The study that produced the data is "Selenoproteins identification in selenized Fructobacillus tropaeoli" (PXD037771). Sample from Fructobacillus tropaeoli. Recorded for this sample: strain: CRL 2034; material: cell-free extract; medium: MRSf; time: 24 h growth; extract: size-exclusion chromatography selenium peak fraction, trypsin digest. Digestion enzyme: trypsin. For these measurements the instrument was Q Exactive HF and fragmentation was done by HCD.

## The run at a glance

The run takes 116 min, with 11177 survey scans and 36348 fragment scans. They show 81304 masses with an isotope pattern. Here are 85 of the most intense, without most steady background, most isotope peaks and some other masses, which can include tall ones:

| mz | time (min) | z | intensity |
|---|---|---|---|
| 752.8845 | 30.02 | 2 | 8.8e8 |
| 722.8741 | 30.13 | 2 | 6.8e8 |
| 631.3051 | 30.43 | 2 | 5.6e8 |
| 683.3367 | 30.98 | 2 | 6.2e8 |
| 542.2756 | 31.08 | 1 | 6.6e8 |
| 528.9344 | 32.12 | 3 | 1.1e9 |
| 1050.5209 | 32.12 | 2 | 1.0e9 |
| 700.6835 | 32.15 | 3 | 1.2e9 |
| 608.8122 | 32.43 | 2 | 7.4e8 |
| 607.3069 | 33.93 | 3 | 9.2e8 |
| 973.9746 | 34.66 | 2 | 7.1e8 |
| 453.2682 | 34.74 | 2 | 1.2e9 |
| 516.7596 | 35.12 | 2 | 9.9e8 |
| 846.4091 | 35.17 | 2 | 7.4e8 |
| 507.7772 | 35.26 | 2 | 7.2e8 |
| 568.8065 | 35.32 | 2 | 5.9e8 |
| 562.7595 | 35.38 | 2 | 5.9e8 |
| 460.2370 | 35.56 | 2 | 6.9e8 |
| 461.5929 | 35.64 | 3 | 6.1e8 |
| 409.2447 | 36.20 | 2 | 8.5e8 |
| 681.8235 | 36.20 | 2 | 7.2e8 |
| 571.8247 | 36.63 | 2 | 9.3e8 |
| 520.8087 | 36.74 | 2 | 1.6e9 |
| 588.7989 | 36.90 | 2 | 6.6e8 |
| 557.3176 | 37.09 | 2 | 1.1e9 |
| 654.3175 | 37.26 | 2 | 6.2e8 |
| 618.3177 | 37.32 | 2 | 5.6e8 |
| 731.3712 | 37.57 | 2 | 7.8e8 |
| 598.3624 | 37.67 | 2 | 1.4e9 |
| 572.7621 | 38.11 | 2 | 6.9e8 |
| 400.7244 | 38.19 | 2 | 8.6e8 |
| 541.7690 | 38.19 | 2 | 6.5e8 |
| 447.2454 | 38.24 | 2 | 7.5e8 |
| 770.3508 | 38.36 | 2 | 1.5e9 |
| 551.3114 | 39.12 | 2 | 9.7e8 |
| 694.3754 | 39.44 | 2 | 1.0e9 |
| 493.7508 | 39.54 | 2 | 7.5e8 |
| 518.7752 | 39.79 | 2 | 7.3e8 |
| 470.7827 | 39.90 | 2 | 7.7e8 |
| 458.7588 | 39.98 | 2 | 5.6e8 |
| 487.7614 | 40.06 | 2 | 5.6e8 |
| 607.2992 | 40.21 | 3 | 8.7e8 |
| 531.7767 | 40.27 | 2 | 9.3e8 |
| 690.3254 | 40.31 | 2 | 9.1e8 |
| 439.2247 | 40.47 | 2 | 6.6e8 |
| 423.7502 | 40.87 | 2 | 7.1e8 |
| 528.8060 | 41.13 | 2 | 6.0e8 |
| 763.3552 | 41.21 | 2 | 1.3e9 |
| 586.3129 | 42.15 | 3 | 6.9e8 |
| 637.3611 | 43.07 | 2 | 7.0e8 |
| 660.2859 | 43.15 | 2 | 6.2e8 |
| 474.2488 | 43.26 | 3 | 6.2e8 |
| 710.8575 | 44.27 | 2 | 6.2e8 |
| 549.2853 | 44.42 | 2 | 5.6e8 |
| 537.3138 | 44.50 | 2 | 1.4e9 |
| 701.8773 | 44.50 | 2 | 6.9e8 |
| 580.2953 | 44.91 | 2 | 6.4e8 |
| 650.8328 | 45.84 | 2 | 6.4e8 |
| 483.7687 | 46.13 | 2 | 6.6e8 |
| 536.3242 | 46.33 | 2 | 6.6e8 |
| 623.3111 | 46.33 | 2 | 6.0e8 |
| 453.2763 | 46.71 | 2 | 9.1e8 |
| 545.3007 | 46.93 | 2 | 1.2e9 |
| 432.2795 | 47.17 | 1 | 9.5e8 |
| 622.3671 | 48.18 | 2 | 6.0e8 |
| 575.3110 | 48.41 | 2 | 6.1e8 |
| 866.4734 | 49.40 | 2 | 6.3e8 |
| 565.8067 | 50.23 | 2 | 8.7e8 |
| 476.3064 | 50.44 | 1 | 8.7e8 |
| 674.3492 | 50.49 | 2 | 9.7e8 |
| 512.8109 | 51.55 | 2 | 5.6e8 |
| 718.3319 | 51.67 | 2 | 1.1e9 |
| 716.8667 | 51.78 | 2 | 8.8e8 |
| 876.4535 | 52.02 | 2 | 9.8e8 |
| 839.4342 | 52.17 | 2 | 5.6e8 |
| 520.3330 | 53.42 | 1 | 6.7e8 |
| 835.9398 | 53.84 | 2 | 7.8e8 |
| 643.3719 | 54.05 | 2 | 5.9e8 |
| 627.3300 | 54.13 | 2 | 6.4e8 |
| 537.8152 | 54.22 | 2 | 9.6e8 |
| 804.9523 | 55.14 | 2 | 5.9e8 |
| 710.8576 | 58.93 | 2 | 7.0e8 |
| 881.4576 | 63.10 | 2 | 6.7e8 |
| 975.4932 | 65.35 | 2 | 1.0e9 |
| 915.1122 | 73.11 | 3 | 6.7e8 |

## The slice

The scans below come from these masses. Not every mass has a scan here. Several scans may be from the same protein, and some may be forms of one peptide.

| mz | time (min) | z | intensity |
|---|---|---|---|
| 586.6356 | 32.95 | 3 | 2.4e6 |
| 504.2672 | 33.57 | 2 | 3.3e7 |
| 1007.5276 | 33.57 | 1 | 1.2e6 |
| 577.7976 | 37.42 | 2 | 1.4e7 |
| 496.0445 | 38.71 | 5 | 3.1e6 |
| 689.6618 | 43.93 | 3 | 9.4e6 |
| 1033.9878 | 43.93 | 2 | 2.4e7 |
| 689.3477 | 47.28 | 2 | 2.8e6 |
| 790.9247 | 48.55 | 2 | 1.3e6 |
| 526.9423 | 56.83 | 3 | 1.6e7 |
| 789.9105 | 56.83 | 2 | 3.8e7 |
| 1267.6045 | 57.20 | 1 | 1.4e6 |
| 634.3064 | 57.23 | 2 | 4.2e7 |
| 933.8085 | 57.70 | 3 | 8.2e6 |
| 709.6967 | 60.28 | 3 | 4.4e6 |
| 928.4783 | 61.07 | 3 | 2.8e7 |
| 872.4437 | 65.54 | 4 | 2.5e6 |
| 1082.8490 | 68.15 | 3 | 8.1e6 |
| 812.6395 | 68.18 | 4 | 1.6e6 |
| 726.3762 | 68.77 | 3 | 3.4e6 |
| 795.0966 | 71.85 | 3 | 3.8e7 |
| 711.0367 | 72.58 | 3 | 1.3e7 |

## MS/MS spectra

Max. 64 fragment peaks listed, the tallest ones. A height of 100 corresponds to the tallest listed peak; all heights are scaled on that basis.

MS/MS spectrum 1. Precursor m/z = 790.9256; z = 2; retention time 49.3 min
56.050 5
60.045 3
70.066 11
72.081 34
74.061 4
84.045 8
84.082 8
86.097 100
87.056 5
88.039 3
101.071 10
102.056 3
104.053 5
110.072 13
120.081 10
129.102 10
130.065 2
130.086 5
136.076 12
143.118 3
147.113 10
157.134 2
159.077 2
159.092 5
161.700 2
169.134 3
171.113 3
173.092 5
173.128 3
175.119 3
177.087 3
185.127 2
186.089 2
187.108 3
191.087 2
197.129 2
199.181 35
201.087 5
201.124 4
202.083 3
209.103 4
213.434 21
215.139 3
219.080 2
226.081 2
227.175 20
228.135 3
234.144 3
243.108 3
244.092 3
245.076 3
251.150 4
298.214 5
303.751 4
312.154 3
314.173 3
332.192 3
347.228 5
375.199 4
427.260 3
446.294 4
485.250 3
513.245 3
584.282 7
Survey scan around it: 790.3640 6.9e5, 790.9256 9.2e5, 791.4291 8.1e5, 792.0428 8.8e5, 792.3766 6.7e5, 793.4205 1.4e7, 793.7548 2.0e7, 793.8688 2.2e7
Peak assignments: 147.113: y1 | 347.228: y3 | 446.294: y4 | 227.175: b2 | 298.214: b3 | 427.260: b4 | 129.102: y1-18 | 130.086: y1-17 | 199.181: a2 | 157.134: internal-IA-28 | 173.092: internal-AE-28 | 173.128: internal-TV-28 | 185.127: internal-IA | 201.087: internal-AE | 201.124: internal-TV | 245.076: internal-DE | 314.173: internal-IAE | 72.081: immonium V | 74.061: immonium T | 84.045: immonium E-18 | 84.082: immonium K-17 | 86.097: immonium L/I | 88.039: immonium D | 102.056: immonium E | 136.076: immonium Y
Best match: IIAEYDETTVVTVK (0.90)
From: Bifunctional purine biosynthesis protein PurH (purH, A0A3F3H2U7)

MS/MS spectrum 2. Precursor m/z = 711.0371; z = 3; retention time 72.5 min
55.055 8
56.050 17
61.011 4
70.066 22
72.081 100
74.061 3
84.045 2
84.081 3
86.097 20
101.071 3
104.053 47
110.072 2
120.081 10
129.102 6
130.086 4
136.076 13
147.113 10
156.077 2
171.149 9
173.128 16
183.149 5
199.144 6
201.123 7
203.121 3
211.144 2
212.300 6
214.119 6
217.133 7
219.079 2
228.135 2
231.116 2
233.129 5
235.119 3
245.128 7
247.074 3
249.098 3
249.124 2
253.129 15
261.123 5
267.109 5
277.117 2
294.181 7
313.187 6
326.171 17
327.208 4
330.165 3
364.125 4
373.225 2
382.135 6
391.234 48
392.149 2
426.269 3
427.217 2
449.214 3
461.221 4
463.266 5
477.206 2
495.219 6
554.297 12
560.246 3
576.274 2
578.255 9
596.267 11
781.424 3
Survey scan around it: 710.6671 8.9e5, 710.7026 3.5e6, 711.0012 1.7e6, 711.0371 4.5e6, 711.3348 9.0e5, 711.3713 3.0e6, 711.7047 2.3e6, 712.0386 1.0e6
Peak assignments: 147.113: y1 | 74.061: y1(2+) | 294.181: y2 | 391.234: y3 | 554.297: y4 | 781.424: y6 | 267.109: b2 | 382.135: b3 | 495.219: b4 | 596.267: b5 | 461.221: b8(2+) | 576.274: b10(2+) | 129.102: y1-18 | 130.086: y1-17 | 373.225: y3-18 | 249.098: b2-18 | 364.125: b3-18 | 477.206: b4-18 | 578.255: b5-18 | 171.149: internal-VV-28 | 183.149: internal-PI-28 | 199.144: internal-VV | 203.121: internal-MV-28 | 211.144: internal-PI | 214.119: internal-VN | 217.133: internal-PF-28 | 219.079: internal-DM-28 | 228.135: internal-NL | 231.116: internal-MV | 233.129: internal-YP-28 | 245.128: internal-PF | 247.074: internal-DM | 261.123: internal-YP | 313.187: internal-VVN | 326.171: internal-PID | 330.165: internal-DIT | 426.269: internal-VVNL | 427.217: internal-DITP | 70.066: immonium P | 72.081: immonium V | 84.045: immonium E-18 | 84.081: immonium K-17 | 86.097: immonium L/I | 104.053: immonium M | 110.072: immonium H | 120.081: immonium F | 136.076: immonium Y
Best match: EHDITPIDMVVVNLYPFK via the M+1 peak (0.99)
From: Bifunctional purine biosynthesis protein PurH (purH, A0A3F3H2U7)

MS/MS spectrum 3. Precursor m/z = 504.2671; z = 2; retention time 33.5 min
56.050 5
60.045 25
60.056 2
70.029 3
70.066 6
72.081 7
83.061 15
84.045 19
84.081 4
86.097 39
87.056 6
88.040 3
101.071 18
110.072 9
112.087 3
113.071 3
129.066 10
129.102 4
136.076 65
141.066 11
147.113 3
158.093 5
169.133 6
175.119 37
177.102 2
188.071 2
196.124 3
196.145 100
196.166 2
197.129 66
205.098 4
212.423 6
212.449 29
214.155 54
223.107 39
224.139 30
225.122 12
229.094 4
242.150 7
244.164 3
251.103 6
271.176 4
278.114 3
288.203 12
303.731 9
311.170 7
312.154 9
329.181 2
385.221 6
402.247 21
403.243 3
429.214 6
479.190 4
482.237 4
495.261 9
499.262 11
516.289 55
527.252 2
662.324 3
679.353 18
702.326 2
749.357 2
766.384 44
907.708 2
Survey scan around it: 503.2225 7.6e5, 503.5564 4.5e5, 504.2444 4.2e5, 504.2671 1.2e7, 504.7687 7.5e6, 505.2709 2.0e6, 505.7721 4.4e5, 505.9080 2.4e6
Peak assignments: 175.119: y1 | 288.203: y2 | 402.247: y3 | 516.289: y4 | 679.353: y5 | 766.384: y6 | 242.150: b2 | 329.181: b3 | 158.093: y1-17 | 271.176: y2-17 | 385.221: y3-17 | 499.262: y4-17 | 662.324: y5-17 | 749.357: y6-17 | 224.139: b2-18 | 225.122: b2-17 | 311.170: b3-18 | 312.154: b3-17 | 702.326: b6-18 | 101.071: a1 | 214.155: a2 | 495.261: precursor-18(2+) | 223.107: internal-SY-28 | 229.094: internal-NN | 251.103: internal-SY | 278.114: internal-YN | 479.190: internal-SYNN | 60.045: immonium S | 84.045: immonium Q-17 | 86.097: immonium L/I | 87.056: immonium N | 112.087: immonium R-17 | 136.076: immonium Y
Best match: QLSYNNIR (0.99)
From: Bifunctional purine biosynthesis protein PurH (purH, A0A3F3H2U7)

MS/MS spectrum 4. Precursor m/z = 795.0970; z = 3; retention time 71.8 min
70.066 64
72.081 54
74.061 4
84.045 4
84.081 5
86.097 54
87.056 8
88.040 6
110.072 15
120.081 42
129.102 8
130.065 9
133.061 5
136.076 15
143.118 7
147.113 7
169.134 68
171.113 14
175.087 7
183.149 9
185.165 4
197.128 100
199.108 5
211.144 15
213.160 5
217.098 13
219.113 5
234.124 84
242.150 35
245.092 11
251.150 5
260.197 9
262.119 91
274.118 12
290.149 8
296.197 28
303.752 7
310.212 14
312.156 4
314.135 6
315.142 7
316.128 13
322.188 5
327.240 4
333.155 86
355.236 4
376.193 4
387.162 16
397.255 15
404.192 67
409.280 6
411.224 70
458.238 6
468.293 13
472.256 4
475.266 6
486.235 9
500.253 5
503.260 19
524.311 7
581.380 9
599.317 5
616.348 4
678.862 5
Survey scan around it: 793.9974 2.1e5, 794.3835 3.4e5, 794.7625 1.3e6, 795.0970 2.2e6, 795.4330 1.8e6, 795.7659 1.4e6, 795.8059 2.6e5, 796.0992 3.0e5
Peak assignments: 147.113: y1 | 74.061: y1(2+) | 260.197: y2 | 397.255: y3 | 468.293: y4 | 581.380: y5 | 678.862: y12(2+) | 262.119: b2 | 333.155: b3 | 404.192: b4 | 503.260: b5 | 616.348: b6 | 129.102: y1-18 | 245.092: b2-17 | 315.142: b3-18 | 316.128: b3-17 | 387.162: b4-17 | 486.235: b5-17 | 599.317: b6-17 | 87.056: a1 | 234.124: a2 | 475.266: a5 | 143.118: internal-AV-28 | 169.134: internal-PV-28 | 171.113: internal-AV | 183.149: internal-LP-28 | 185.165: internal-VL-28 | 197.128: internal-PV | 199.108: internal-PT | 211.144: internal-LP | 213.160: internal-VL | 219.113: internal-FA | 242.150: internal-AAV | 251.150: internal-HL | 290.149: internal-FAA | 296.197: internal-PVV | 310.212: internal-VLP | 312.156: internal-VDP | 314.135: internal-DPT | 322.188: internal-IAH | 355.236: internal-AAVL | 409.280: internal-VLPV | 411.224: internal-PVVD | 70.066: immonium P | 72.081: immonium V | 84.045: immonium E-18 | 84.081: immonium K-17 | 86.097: immonium L/I | 88.040: immonium D | 110.072: immonium H | 120.081: immonium F | 136.076: immonium Y
Best match: NFAAVLPVVDPTDYEAVIAHLK via the M+1 peak (0.99)
From: Bifunctional purine biosynthesis protein PurH (purH, A0A3F3H2U7)

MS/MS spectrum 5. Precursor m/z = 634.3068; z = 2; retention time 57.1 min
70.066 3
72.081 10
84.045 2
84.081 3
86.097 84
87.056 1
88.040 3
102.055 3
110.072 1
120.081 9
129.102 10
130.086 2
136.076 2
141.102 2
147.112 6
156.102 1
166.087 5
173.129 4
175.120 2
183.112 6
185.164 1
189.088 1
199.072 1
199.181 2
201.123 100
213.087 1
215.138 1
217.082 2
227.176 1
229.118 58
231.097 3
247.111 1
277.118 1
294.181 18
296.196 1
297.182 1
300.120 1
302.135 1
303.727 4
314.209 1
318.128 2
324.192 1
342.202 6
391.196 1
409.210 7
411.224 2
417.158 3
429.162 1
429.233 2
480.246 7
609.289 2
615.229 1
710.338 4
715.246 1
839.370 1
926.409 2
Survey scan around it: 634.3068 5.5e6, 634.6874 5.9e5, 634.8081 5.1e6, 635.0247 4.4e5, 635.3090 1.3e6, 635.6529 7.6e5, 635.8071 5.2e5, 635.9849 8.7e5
Peak assignments: 147.112: y1 | 294.181: y2 | 409.210: y3 | 480.246: y4 | 609.289: y5 | 710.338: y6 | 839.370: y7 | 926.409: y8 | 229.118: b2 | 342.202: b3 | 429.233: b4 | 129.102: y1-18 | 130.086: y1-17 | 391.196: y3-18 | 324.192: b3-18 | 411.224: b4-18 | 88.040: a1 | 201.123: a2 | 314.209: a3 | 189.088: internal-SE-28 | 199.072: internal-SE-18 | 199.181: internal-LL-28 | 213.087: internal-ET-18 | 217.082: internal-SE | 227.176: internal-LL | 231.097: internal-ET | 300.120: internal-SET-18 | 302.135: internal-TEA | 318.128: internal-SET | 417.158: internal-TEAD | 84.045: immonium E-18 | 84.081: immonium K-17 | 86.097: immonium L/I | 102.055: immonium E | 120.081: immonium F
Best match: DLLSETEADFK (0.99)
From: Bifunctional purine biosynthesis protein PurH (purH, A0A3F3H2U7)

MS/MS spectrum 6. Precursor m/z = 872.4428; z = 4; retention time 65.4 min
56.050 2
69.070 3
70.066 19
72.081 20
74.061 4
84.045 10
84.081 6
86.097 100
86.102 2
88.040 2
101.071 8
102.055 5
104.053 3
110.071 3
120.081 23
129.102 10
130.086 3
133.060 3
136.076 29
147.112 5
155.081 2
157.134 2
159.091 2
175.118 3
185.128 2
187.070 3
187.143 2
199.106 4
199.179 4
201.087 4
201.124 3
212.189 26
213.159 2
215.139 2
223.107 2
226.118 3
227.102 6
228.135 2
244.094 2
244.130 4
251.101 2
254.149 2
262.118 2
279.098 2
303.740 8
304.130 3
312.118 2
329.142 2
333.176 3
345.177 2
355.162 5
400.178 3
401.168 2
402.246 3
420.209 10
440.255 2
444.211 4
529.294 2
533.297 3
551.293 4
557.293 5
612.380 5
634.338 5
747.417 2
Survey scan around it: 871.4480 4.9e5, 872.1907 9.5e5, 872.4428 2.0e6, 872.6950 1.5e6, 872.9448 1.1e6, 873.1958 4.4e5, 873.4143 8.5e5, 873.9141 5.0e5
Peak assignments: 147.112: y1 | 74.061: y1(2+) | 333.176: y3 | 420.209: y4 | 533.297: y5 | 634.338: y6 | 747.417: y7 | 551.293: y10(2+) | 129.102: y1-18 | 130.086: y1-17 | 157.134: internal-AL-28 | 185.128: internal-AL | 187.070: internal-DA | 187.143: internal-LT-28 | 199.106: internal-PE-28 | 201.124: internal-IS | 215.139: internal-LT | 223.107: internal-SY-28 | 227.102: internal-PE | 244.130: internal-DK | 251.101: internal-SY | 279.098: internal-YD | 345.177: internal-TDK | 355.162: internal-PEQ | 70.066: immonium P | 72.081: immonium V | 84.045: immonium E-18 | 84.081: immonium K-17 | 86.097: immonium L/I | 88.040: immonium D | 101.071: immonium Q | 102.055: immonium E | 110.071: immonium H | 120.081: immonium F | 136.076: immonium Y
Best match: VFQHTAAYDALIASYLTDKEFPEQLTISGEK via the M+1 peak (0.60)
From: Bifunctional purine biosynthesis protein PurH (purH, A0A3F3H2U7), if the peptide is right

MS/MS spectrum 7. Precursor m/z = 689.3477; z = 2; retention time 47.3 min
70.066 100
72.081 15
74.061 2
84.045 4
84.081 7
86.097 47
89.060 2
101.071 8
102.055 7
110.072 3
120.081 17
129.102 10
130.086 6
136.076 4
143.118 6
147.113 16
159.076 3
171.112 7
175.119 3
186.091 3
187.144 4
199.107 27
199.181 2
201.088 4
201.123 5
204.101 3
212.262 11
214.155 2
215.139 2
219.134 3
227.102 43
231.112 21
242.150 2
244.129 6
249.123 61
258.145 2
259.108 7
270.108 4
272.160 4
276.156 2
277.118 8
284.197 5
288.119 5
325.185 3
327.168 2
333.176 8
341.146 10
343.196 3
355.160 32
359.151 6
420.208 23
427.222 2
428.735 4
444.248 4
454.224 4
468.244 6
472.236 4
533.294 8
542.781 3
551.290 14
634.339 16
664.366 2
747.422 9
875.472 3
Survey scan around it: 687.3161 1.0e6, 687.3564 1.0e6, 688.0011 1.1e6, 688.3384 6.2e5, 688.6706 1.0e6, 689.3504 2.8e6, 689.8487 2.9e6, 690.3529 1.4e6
Peak assignments: 147.113: y1 | 276.156: y2 | 333.176: y3 | 420.208: y4 | 533.294: y5 | 634.339: y6 | 747.422: y7 | 551.290: y10(2+) | 277.118: b2 | 129.102: y1-18 | 130.086: y1-17 | 258.145: y2-18 | 542.781: y10-17(2+) | 259.108: b2-18 | 102.055: a1 | 249.123: a2 | 187.144: internal-LT-28 | 199.107: internal-PE-28 | 201.123: internal-IS | 214.155: internal-QL-28 | 215.139: internal-LT | 227.102: internal-PE | 242.150: internal-QL | 325.185: internal-QLT-18 | 343.196: internal-QLT | 355.160: internal-PEQ | 468.244: internal-PEQL | 472.236: internal-EQLT | 70.066: immonium P | 74.061: immonium T | 84.045: immonium E-18 | 84.081: immonium K-17 | 86.097: immonium L/I | 101.071: immonium Q | 120.081: immonium F
Best match: EFPEQLTISGEK (0.99)
From: Bifunctional purine biosynthesis protein PurH (purH, A0A3F3H2U7)

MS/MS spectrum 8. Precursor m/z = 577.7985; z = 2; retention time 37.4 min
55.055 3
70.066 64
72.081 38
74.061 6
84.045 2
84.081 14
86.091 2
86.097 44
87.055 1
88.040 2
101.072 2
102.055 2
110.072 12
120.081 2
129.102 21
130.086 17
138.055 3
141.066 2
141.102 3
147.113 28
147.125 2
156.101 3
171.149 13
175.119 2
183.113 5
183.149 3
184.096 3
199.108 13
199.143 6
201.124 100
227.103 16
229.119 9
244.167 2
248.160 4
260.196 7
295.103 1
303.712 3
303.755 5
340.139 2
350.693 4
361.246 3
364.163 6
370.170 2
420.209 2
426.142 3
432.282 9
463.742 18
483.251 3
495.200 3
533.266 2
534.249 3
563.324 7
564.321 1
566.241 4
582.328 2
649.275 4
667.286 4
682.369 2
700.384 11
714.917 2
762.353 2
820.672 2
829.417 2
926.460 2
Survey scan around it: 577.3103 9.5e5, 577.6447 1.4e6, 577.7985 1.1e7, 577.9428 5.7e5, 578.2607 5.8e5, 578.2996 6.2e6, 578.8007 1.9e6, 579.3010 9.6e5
Peak assignments: 147.113: y1 | 260.196: y2 | 361.246: y3 | 432.282: y4 | 563.324: y5 | 700.384: y6 | 350.693: y6(2+) | 829.417: y7 | 926.460: y8 | 463.742: y8(2+) | 229.119: b2 | 129.102: y1-18 | 130.086: y1-17 | 682.369: y6-18 | 88.040: a1 | 201.124: a2 | 199.108: internal-PE-28 | 227.103: internal-PE | 364.163: internal-PEH | 495.200: internal-PEHM | 566.241: internal-PEHMA | 667.286: internal-PEHMAT | 70.066: immonium P | 74.061: immonium T | 84.045: immonium E-18 | 84.081: immonium K-17 | 86.097: immonium L/I | 102.055: immonium E | 110.072: immonium H
Best match: DLPEHMATLK (0.99)
From: Bifunctional purine biosynthesis protein PurH (purH, A0A3F3H2U7)

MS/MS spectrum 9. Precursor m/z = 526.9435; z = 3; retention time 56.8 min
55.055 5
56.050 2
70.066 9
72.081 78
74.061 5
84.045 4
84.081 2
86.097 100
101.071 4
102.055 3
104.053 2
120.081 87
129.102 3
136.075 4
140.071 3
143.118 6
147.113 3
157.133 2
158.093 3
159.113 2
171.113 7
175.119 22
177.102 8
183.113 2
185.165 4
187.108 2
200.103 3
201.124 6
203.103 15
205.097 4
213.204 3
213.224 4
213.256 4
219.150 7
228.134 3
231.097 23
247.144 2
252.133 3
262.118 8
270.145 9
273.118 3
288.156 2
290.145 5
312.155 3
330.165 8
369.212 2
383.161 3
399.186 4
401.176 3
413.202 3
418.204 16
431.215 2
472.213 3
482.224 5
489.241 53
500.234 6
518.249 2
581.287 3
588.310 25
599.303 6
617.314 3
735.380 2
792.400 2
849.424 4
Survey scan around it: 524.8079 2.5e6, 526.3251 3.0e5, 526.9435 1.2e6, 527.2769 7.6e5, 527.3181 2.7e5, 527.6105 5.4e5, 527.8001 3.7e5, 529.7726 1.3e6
Peak assignments: 175.119: y1 | 290.145: y2 | 418.204: y3 | 489.241: y4 | 588.310: y5 | 735.380: y6 | 792.400: y7 | 849.424: y8 | 231.097: b2 | 330.165: b3 | 431.215: b4 | 518.249: b5 | 617.314: b6 | 158.093: y1-17 | 273.118: y2-17 | 401.176: y3-17 | 472.213: y4-17 | 312.155: b3-18 | 413.202: b4-18 | 500.234: b5-18 | 599.303: b6-18 | 74.061: a1 | 203.103: a2 | 143.118: internal-LG-28 | 159.113: internal-SV-28 | 171.113: internal-LG | 177.102: internal-GF-28 | 183.113: internal-VT-18 | 187.108: internal-SV | 200.103: internal-AQ | 201.124: internal-VT | 205.097: internal-GF | 219.150: internal-FV-28 | 228.134: internal-LGG | 247.144: internal-FV | 262.118: internal-GGF | 270.145: internal-VTS-18 | 288.156: internal-VTS | 72.081: immonium V | 84.045: immonium E-18 | 86.097: immonium L/I | 101.071: immonium Q | 102.055: immonium E | 120.081: immonium F
Best match: TEVTSVLGGFVAQDR (0.99)
From: Bifunctional purine biosynthesis protein PurH (purH, A0A3F3H2U7)

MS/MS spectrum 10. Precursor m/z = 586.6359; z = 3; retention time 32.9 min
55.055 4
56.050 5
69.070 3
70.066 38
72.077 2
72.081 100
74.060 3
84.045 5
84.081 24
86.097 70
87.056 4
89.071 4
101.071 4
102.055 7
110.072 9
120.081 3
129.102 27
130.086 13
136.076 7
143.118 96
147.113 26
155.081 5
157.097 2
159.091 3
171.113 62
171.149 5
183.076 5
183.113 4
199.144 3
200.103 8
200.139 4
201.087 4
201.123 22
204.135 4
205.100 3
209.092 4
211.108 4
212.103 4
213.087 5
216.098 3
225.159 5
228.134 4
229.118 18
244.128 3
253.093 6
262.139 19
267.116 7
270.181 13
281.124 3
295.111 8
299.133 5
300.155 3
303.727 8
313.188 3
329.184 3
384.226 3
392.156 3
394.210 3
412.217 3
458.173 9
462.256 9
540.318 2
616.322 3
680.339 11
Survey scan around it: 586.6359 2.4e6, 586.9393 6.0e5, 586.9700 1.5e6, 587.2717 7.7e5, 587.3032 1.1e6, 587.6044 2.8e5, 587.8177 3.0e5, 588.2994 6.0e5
Peak assignments: 147.113: y1 | 74.060: y1(2+) | 262.139: y2 | 462.256: y4 | 680.339: y13(2+) | 171.113: b2 | 270.181: b3 | 129.102: y1-18 | 130.086: y1-17 | 244.128: y2-18 | 143.118: a2 | 155.081: internal-PG | 171.149: internal-VV-28 | 183.113: internal-SI-18 | 199.144: internal-VV | 201.123: internal-SI | 211.108: internal-VE-18 | 212.103: internal-PGG | 229.118: internal-VE | 299.133: internal-PGGS | 412.217: internal-PGGSI | 540.318: internal-PGGSIK | 70.066: immonium P | 72.081: immonium V | 84.045: immonium E-18 | 84.081: immonium K-17 | 86.097: immonium L/I | 101.071: immonium Q | 102.055: immonium E
Best match: AVVEPGGSIKDQDSIDK (0.90)
From: Bifunctional purine biosynthesis protein PurH (purH, A0A3F3H2U7)

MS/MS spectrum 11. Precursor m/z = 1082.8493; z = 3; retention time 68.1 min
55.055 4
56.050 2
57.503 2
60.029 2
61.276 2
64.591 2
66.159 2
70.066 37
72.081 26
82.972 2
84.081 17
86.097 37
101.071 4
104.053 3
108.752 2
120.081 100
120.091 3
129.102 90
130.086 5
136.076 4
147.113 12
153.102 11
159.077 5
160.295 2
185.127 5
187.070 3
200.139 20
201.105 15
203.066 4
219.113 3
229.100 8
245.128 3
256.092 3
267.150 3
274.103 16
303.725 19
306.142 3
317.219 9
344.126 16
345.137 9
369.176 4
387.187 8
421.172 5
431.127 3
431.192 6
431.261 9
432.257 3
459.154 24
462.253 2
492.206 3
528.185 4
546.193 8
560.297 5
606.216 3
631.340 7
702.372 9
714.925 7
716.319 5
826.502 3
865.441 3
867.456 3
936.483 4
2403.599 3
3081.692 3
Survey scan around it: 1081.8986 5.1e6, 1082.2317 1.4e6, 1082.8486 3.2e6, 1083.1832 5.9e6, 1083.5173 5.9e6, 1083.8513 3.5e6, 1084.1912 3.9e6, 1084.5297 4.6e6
Peak assignments: 147.113: y1 | 317.219: y3 | 431.261: y4 | 560.297: y5 | 631.340: y6 | 702.372: y7 | 865.441: y8 | 936.483: y9 | 200.139: b2 | 129.102: y1-18 | 130.086: y1-17 | 159.077: internal-AS | 185.127: internal-LA | 187.070: internal-DA | 201.105: internal-PM-28 | 203.066: internal-SD | 219.113: internal-AF | 229.100: internal-PM | 245.128: internal-FP | 256.092: internal-ASD-18 | 274.103: internal-ASD | 306.142: internal-AYA | 344.126: internal-PMD | 345.137: internal-ASDA | 387.187: internal-LASD | 421.172: internal-SDAF | 431.192: internal-PGFE | 459.154: internal-PMDD | 70.066: immonium P | 72.081: immonium V | 84.081: immonium K-17 | 86.097: immonium L/I | 104.053: immonium M | 120.081: immonium F | 136.076: immonium Y
Best match: AKPGFEDAVLASDAFFPMDDSVAYAAENGIK (0.90)
From: Bifunctional purine biosynthesis protein PurH (purH, A0A3F3H2U7)

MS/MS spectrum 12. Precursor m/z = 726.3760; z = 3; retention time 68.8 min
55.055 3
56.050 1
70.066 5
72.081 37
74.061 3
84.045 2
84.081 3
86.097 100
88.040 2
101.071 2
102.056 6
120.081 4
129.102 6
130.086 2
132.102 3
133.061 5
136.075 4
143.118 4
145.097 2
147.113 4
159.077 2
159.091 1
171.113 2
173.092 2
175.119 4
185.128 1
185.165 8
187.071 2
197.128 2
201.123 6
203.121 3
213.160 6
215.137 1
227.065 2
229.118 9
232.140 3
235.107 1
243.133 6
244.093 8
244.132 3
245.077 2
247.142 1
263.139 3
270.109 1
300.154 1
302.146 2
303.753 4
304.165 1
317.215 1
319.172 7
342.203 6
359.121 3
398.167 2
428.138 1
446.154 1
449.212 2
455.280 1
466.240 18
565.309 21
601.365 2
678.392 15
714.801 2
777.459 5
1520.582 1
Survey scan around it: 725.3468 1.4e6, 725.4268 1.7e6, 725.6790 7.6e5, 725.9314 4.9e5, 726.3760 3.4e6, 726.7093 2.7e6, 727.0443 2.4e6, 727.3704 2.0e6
Peak assignments: 175.119: y1 | 232.140: y2 | 319.172: y3 | 466.240: y4 | 565.309: y5 | 678.392: y6 | 777.459: y7 | 244.093: b2 | 359.121: b3 | 446.154: b4 | 302.146: y3-17 | 449.212: y4-17 | 227.065: b2-17 | 428.138: b4-18 | 88.040: a1 | 143.118: internal-LG-28 | 159.077: internal-AD-28 | 171.113: internal-LG | 185.165: internal-LV-28 | 187.071: internal-AD | 201.123: internal-SI | 213.160: internal-LV | 215.137: internal-EL-28 | 229.118: internal-ID | 235.107: internal-FS | 243.133: internal-EL | 245.077: internal-DE | 247.142: internal-VF | 300.154: internal-ELG | 72.081: immonium V | 84.045: immonium E-18 | 84.081: immonium K-17 | 86.097: immonium L/I | 101.071: immonium Q | 102.056: immonium E | 120.081: immonium F
Best match: DQDSIDKADELGLVLVFSGR (0.99)
From: Bifunctional purine biosynthesis protein PurH (purH, A0A3F3H2U7)

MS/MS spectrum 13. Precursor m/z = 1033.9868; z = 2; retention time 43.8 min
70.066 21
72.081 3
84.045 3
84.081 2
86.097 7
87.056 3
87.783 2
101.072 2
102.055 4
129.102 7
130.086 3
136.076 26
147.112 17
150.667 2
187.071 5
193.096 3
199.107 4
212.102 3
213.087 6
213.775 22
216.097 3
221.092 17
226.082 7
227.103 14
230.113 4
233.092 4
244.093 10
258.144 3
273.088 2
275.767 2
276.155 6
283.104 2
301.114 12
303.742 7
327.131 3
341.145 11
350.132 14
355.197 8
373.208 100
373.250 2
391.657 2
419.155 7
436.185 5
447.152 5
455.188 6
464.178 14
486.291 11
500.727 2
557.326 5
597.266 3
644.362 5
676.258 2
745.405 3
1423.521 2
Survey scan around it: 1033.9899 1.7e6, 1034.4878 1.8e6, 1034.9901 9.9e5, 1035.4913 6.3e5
Peak assignments: 147.112: y1 | 276.155: y2 | 373.208: y3 | 486.291: y4 | 557.326: y5 | 644.362: y6 | 745.405: y7 | 221.092: b2 | 350.132: b3 | 464.178: b4 | 676.258: b6 | 129.102: y1-18 | 130.086: y1-17 | 258.144: y2-18 | 355.197: y3-18 | 447.152: b4-17 | 193.096: a2 | 436.185: a4 | 187.071: internal-GE | 199.107: internal-PE-28 | 212.102: internal-NP | 213.087: internal-PD | 216.097: internal-EN-28 | 226.082: internal-EN-18 | 227.103: internal-PE | 244.093: internal-EN | 283.104: internal-GEN-18 | 301.114: internal-GEN | 327.131: internal-NPD | 341.145: internal-ENP | 455.188: internal-NPDQ | 597.266: internal-PDQNAA | 70.066: immonium P | 72.081: immonium V | 84.045: immonium E-18 | 84.081: immonium K-17 | 86.097: immonium L/I | 87.056: immonium N | 101.072: immonium Q | 102.055: immonium E | 136.076: immonium Y
Best match: YGENPDQNAAVYTSALPEK (0.99)
From: Bifunctional purine biosynthesis protein PurH (purH, A0A3F3H2U7)

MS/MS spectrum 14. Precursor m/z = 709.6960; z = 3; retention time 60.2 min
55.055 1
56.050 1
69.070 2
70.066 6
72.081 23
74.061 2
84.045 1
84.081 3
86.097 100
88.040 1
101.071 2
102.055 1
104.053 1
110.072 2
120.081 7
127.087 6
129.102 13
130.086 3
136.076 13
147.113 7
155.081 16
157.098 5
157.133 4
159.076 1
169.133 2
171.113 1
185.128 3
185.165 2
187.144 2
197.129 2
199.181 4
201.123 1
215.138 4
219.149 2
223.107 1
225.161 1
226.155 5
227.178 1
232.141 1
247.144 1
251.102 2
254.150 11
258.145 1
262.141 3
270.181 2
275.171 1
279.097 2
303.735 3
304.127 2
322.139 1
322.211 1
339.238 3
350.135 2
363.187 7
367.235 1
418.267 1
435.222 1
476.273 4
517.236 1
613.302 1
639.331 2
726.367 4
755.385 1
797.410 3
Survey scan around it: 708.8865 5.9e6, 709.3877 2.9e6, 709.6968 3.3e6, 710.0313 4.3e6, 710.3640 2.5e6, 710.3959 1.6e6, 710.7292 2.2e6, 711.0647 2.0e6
Peak assignments: 147.113: y1 | 74.061: y1(2+) | 262.141: y2 | 363.187: y3 | 476.273: y4 | 639.331: y5 | 726.367: y6 | 797.410: y7 | 247.144: b2 | 613.302: b5 | 755.385: b7 | 517.236: b9(2+) | 129.102: y1-18 | 130.086: y1-17 | 219.149: a2 | 157.133: internal-AL-28 | 159.076: internal-AS | 185.128: internal-AL | 187.144: internal-LT-28 | 197.129: internal-LT-18 | 215.138: internal-LT | 223.107: internal-SY-28 | 251.102: internal-SY | 279.097: internal-YD | 304.127: internal-ASY-18 | 322.139: internal-ASY | 350.135: internal-AYD | 435.222: internal-IASY | 72.081: immonium V | 84.045: immonium Q-17 | 84.081: immonium K-17 | 86.097: immonium L/I | 88.040: immonium D | 101.071: immonium Q | 110.072: immonium H | 120.081: immonium F | 136.076: immonium Y
Best match: VFQHTAAYDALIASYLTDK (0.99)
From: Bifunctional purine biosynthesis protein PurH (purH, A0A3F3H2U7)

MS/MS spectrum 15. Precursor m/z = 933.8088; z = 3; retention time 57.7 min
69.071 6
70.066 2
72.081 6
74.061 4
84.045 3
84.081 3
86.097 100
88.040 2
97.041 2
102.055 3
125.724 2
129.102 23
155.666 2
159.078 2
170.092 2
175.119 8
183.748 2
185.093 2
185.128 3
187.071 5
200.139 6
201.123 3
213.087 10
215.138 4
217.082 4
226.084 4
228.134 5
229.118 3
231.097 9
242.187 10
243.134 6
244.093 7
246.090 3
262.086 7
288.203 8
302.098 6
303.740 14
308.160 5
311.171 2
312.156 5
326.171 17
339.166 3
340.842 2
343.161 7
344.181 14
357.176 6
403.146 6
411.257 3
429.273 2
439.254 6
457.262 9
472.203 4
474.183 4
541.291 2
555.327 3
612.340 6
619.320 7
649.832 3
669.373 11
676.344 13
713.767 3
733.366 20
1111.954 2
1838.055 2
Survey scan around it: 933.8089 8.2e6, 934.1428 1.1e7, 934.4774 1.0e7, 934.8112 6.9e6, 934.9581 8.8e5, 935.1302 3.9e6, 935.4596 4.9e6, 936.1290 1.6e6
Peak assignments: 175.119: y1 | 288.203: y2 | 619.320: y5 | 676.344: y6 | 733.366: y7 | 231.097: b2 | 344.181: b3 | 457.262: b4 | 649.832: b12(2+) | 555.327: y5-64 | 213.087: b2-18 | 326.171: b3-18 | 439.254: b4-18 | 102.055: a1 | 429.273: a4 | 159.078: internal-DA-28 | 185.093: internal-PS | 185.128: internal-AI | 187.071: internal-DA | 200.139: internal-NI-28 | 201.123: internal-VT | 215.138: internal-TI | 217.082: internal-TD | 226.084: internal-EN-18 | 228.134: internal-NI | 229.118: internal-ID | 242.187: internal-LK | 243.134: internal-IE | 244.093: internal-EN | 302.098: internal-DAD | 312.156: internal-PDV | 339.166: internal-IEN-18 | 343.161: internal-NID | 357.176: internal-IEN | 403.146: internal-TDAD | 472.203: internal-ENID | 70.066: immonium P | 72.081: immonium V | 74.061: immonium T | 84.045: immonium E-18 | 84.081: immonium K-17 | 86.097: immonium L/I | 88.040: immonium D
Best match: ETILKPDVTDADAIENIDIGGPSM(ox)LR (0.90)
From: Bifunctional purine biosynthesis protein PurH (purH, A0A3F3H2U7)

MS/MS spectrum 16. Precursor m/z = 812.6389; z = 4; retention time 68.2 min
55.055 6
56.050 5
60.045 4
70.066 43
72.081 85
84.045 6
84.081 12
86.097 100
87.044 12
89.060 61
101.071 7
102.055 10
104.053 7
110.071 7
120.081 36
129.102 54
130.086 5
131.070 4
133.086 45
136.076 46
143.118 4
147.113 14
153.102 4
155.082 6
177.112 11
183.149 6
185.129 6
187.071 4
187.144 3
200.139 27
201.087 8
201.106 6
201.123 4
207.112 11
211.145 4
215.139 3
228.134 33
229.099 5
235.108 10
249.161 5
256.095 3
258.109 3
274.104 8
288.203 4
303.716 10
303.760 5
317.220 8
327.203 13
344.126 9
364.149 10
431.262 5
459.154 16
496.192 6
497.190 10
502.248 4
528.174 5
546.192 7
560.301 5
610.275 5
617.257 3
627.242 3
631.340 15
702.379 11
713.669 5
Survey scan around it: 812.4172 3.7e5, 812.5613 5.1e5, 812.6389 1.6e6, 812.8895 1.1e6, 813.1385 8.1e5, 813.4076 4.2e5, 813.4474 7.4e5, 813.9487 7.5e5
Peak assignments: 147.113: y1 | 317.220: y3 | 431.262: y4 | 560.301: y5 | 631.340: y6 | 702.379: y7 | 200.139: b2 | 129.102: y1-18 | 130.086: y1-17 | 155.082: internal-PG | 185.129: internal-LA | 187.071: internal-DA | 201.087: internal-AE | 201.106: internal-PM-28 | 207.112: internal-AY-28 | 229.099: internal-PM | 235.108: internal-AY | 256.095: internal-ASD-18 | 274.104: internal-ASD | 344.126: internal-PMD | 459.154: internal-PMDD | 617.257: internal-PGFEDA | 60.045: immonium S | 70.066: immonium P | 72.081: immonium V | 84.045: immonium E-18 | 84.081: immonium K-17 | 86.097: immonium L/I | 102.055: immonium E | 104.053: immonium M | 120.081: immonium F | 136.076: immonium Y
Best match: AKPGFEDAVLASDAFFPMDDSVAYAAENGIK via the M+1 peak (0.60)
From: Bifunctional purine biosynthesis protein PurH (purH, A0A3F3H2U7), if the peptide is right

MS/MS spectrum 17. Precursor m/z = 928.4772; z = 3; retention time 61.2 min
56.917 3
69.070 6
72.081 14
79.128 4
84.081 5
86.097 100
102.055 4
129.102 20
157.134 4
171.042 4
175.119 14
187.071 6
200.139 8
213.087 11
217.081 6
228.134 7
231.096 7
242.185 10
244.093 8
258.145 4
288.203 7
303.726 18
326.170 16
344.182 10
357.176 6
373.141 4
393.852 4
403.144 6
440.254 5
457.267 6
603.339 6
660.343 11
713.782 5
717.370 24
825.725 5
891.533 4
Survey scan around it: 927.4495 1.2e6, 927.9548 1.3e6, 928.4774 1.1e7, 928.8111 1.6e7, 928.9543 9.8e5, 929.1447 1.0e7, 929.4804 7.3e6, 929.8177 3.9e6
Against scan 15, the neutral mass is about 15.99 Da lighter. The peaks in common include scan 15's b2, b3, b4, y1 and y2. Shifted by that mass: scan 15's y6 to 660.343, y7 to 717.370.
Peak assignments: 175.119: y1 | 288.203: y2 | 660.343: y6 | 717.370: y7 | 231.096: b2 | 344.182: b3 | 457.267: b4 | 213.087: b2-18 | 326.170: b3-18 | 102.055: a1 | 187.071: internal-DA | 200.139: internal-NI-28 | 217.081: internal-TD | 228.134: internal-NI | 242.185: internal-LK | 244.093: internal-EN | 357.176: internal-IEN | 403.144: internal-TDAD | 72.081: immonium V | 84.081: immonium K-17 | 86.097: immonium L/I
Best match: ETILKPDVTDADAIENIDIGGPSMLR (0.90)
From: Bifunctional purine biosynthesis protein PurH (purH, A0A3F3H2U7)

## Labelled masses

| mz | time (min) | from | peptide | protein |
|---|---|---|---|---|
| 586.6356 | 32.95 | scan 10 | AVVEPGGSIKDQDSIDK | purH |
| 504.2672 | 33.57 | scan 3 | QLSYNNIR | purH |
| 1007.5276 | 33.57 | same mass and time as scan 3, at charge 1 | QLSYNNIR | purH |
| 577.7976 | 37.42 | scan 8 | DLPEHMATLK | purH |
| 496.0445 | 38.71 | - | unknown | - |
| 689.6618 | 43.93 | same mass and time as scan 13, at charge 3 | YGENPDQNAAVYTSALPEK | purH |
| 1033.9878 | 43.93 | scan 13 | YGENPDQNAAVYTSALPEK | purH |
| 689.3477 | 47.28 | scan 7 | EFPEQLTISGEK | purH |
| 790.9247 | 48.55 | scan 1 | IIAEYDETTVVTVK | purH |
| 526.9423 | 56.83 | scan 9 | TEVTSVLGGFVAQDR | purH |
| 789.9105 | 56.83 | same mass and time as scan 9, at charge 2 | TEVTSVLGGFVAQDR | purH |
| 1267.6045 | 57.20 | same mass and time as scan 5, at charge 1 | DLLSETEADFK | purH |
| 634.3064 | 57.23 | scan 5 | DLLSETEADFK | purH |
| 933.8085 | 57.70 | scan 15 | ETILKPDVTDADAIENIDIGGPSM(ox)LR | purH |
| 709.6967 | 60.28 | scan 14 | VFQHTAAYDALIASYLTDK | purH |
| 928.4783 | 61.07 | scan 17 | ETILKPDVTDADAIENIDIGGPSMLR | purH |
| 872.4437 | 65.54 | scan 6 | VFQHTAAYDALIASYLTDKEFPEQLTISGEK via the M+1 peak (uncertain) | purH, if the peptide is right |
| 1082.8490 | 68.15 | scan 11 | AKPGFEDAVLASDAFFPMDDSVAYAAENGIK | purH |
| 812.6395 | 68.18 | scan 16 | AKPGFEDAVLASDAFFPMDDSVAYAAENGIK via the M+1 peak (uncertain) | purH, if the peptide is right |
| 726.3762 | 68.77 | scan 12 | DQDSIDKADELGLVLVFSGR | purH |
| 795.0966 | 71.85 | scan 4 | NFAAVLPVVDPTDYEAVIAHLK via the M+1 peak | purH |
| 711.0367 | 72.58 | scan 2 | EHDITPIDMVVVNLYPFK via the M+1 peak | purH |

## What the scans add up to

- Scans 1, 2, 3, 4, 5, 7, 8, 9, 10, 11, 12, 13, 14, 15 and 17: 14 peptides of Bifunctional purine biosynthesis protein PurH (purH, A0A3F3H2U7). These scans cover residues 78-131, 136-157, 173-203, 209-227, 240-247, 255-268, 357-382 and 443-503 of its 508 residues. Scans 6 and 16 may belong here too.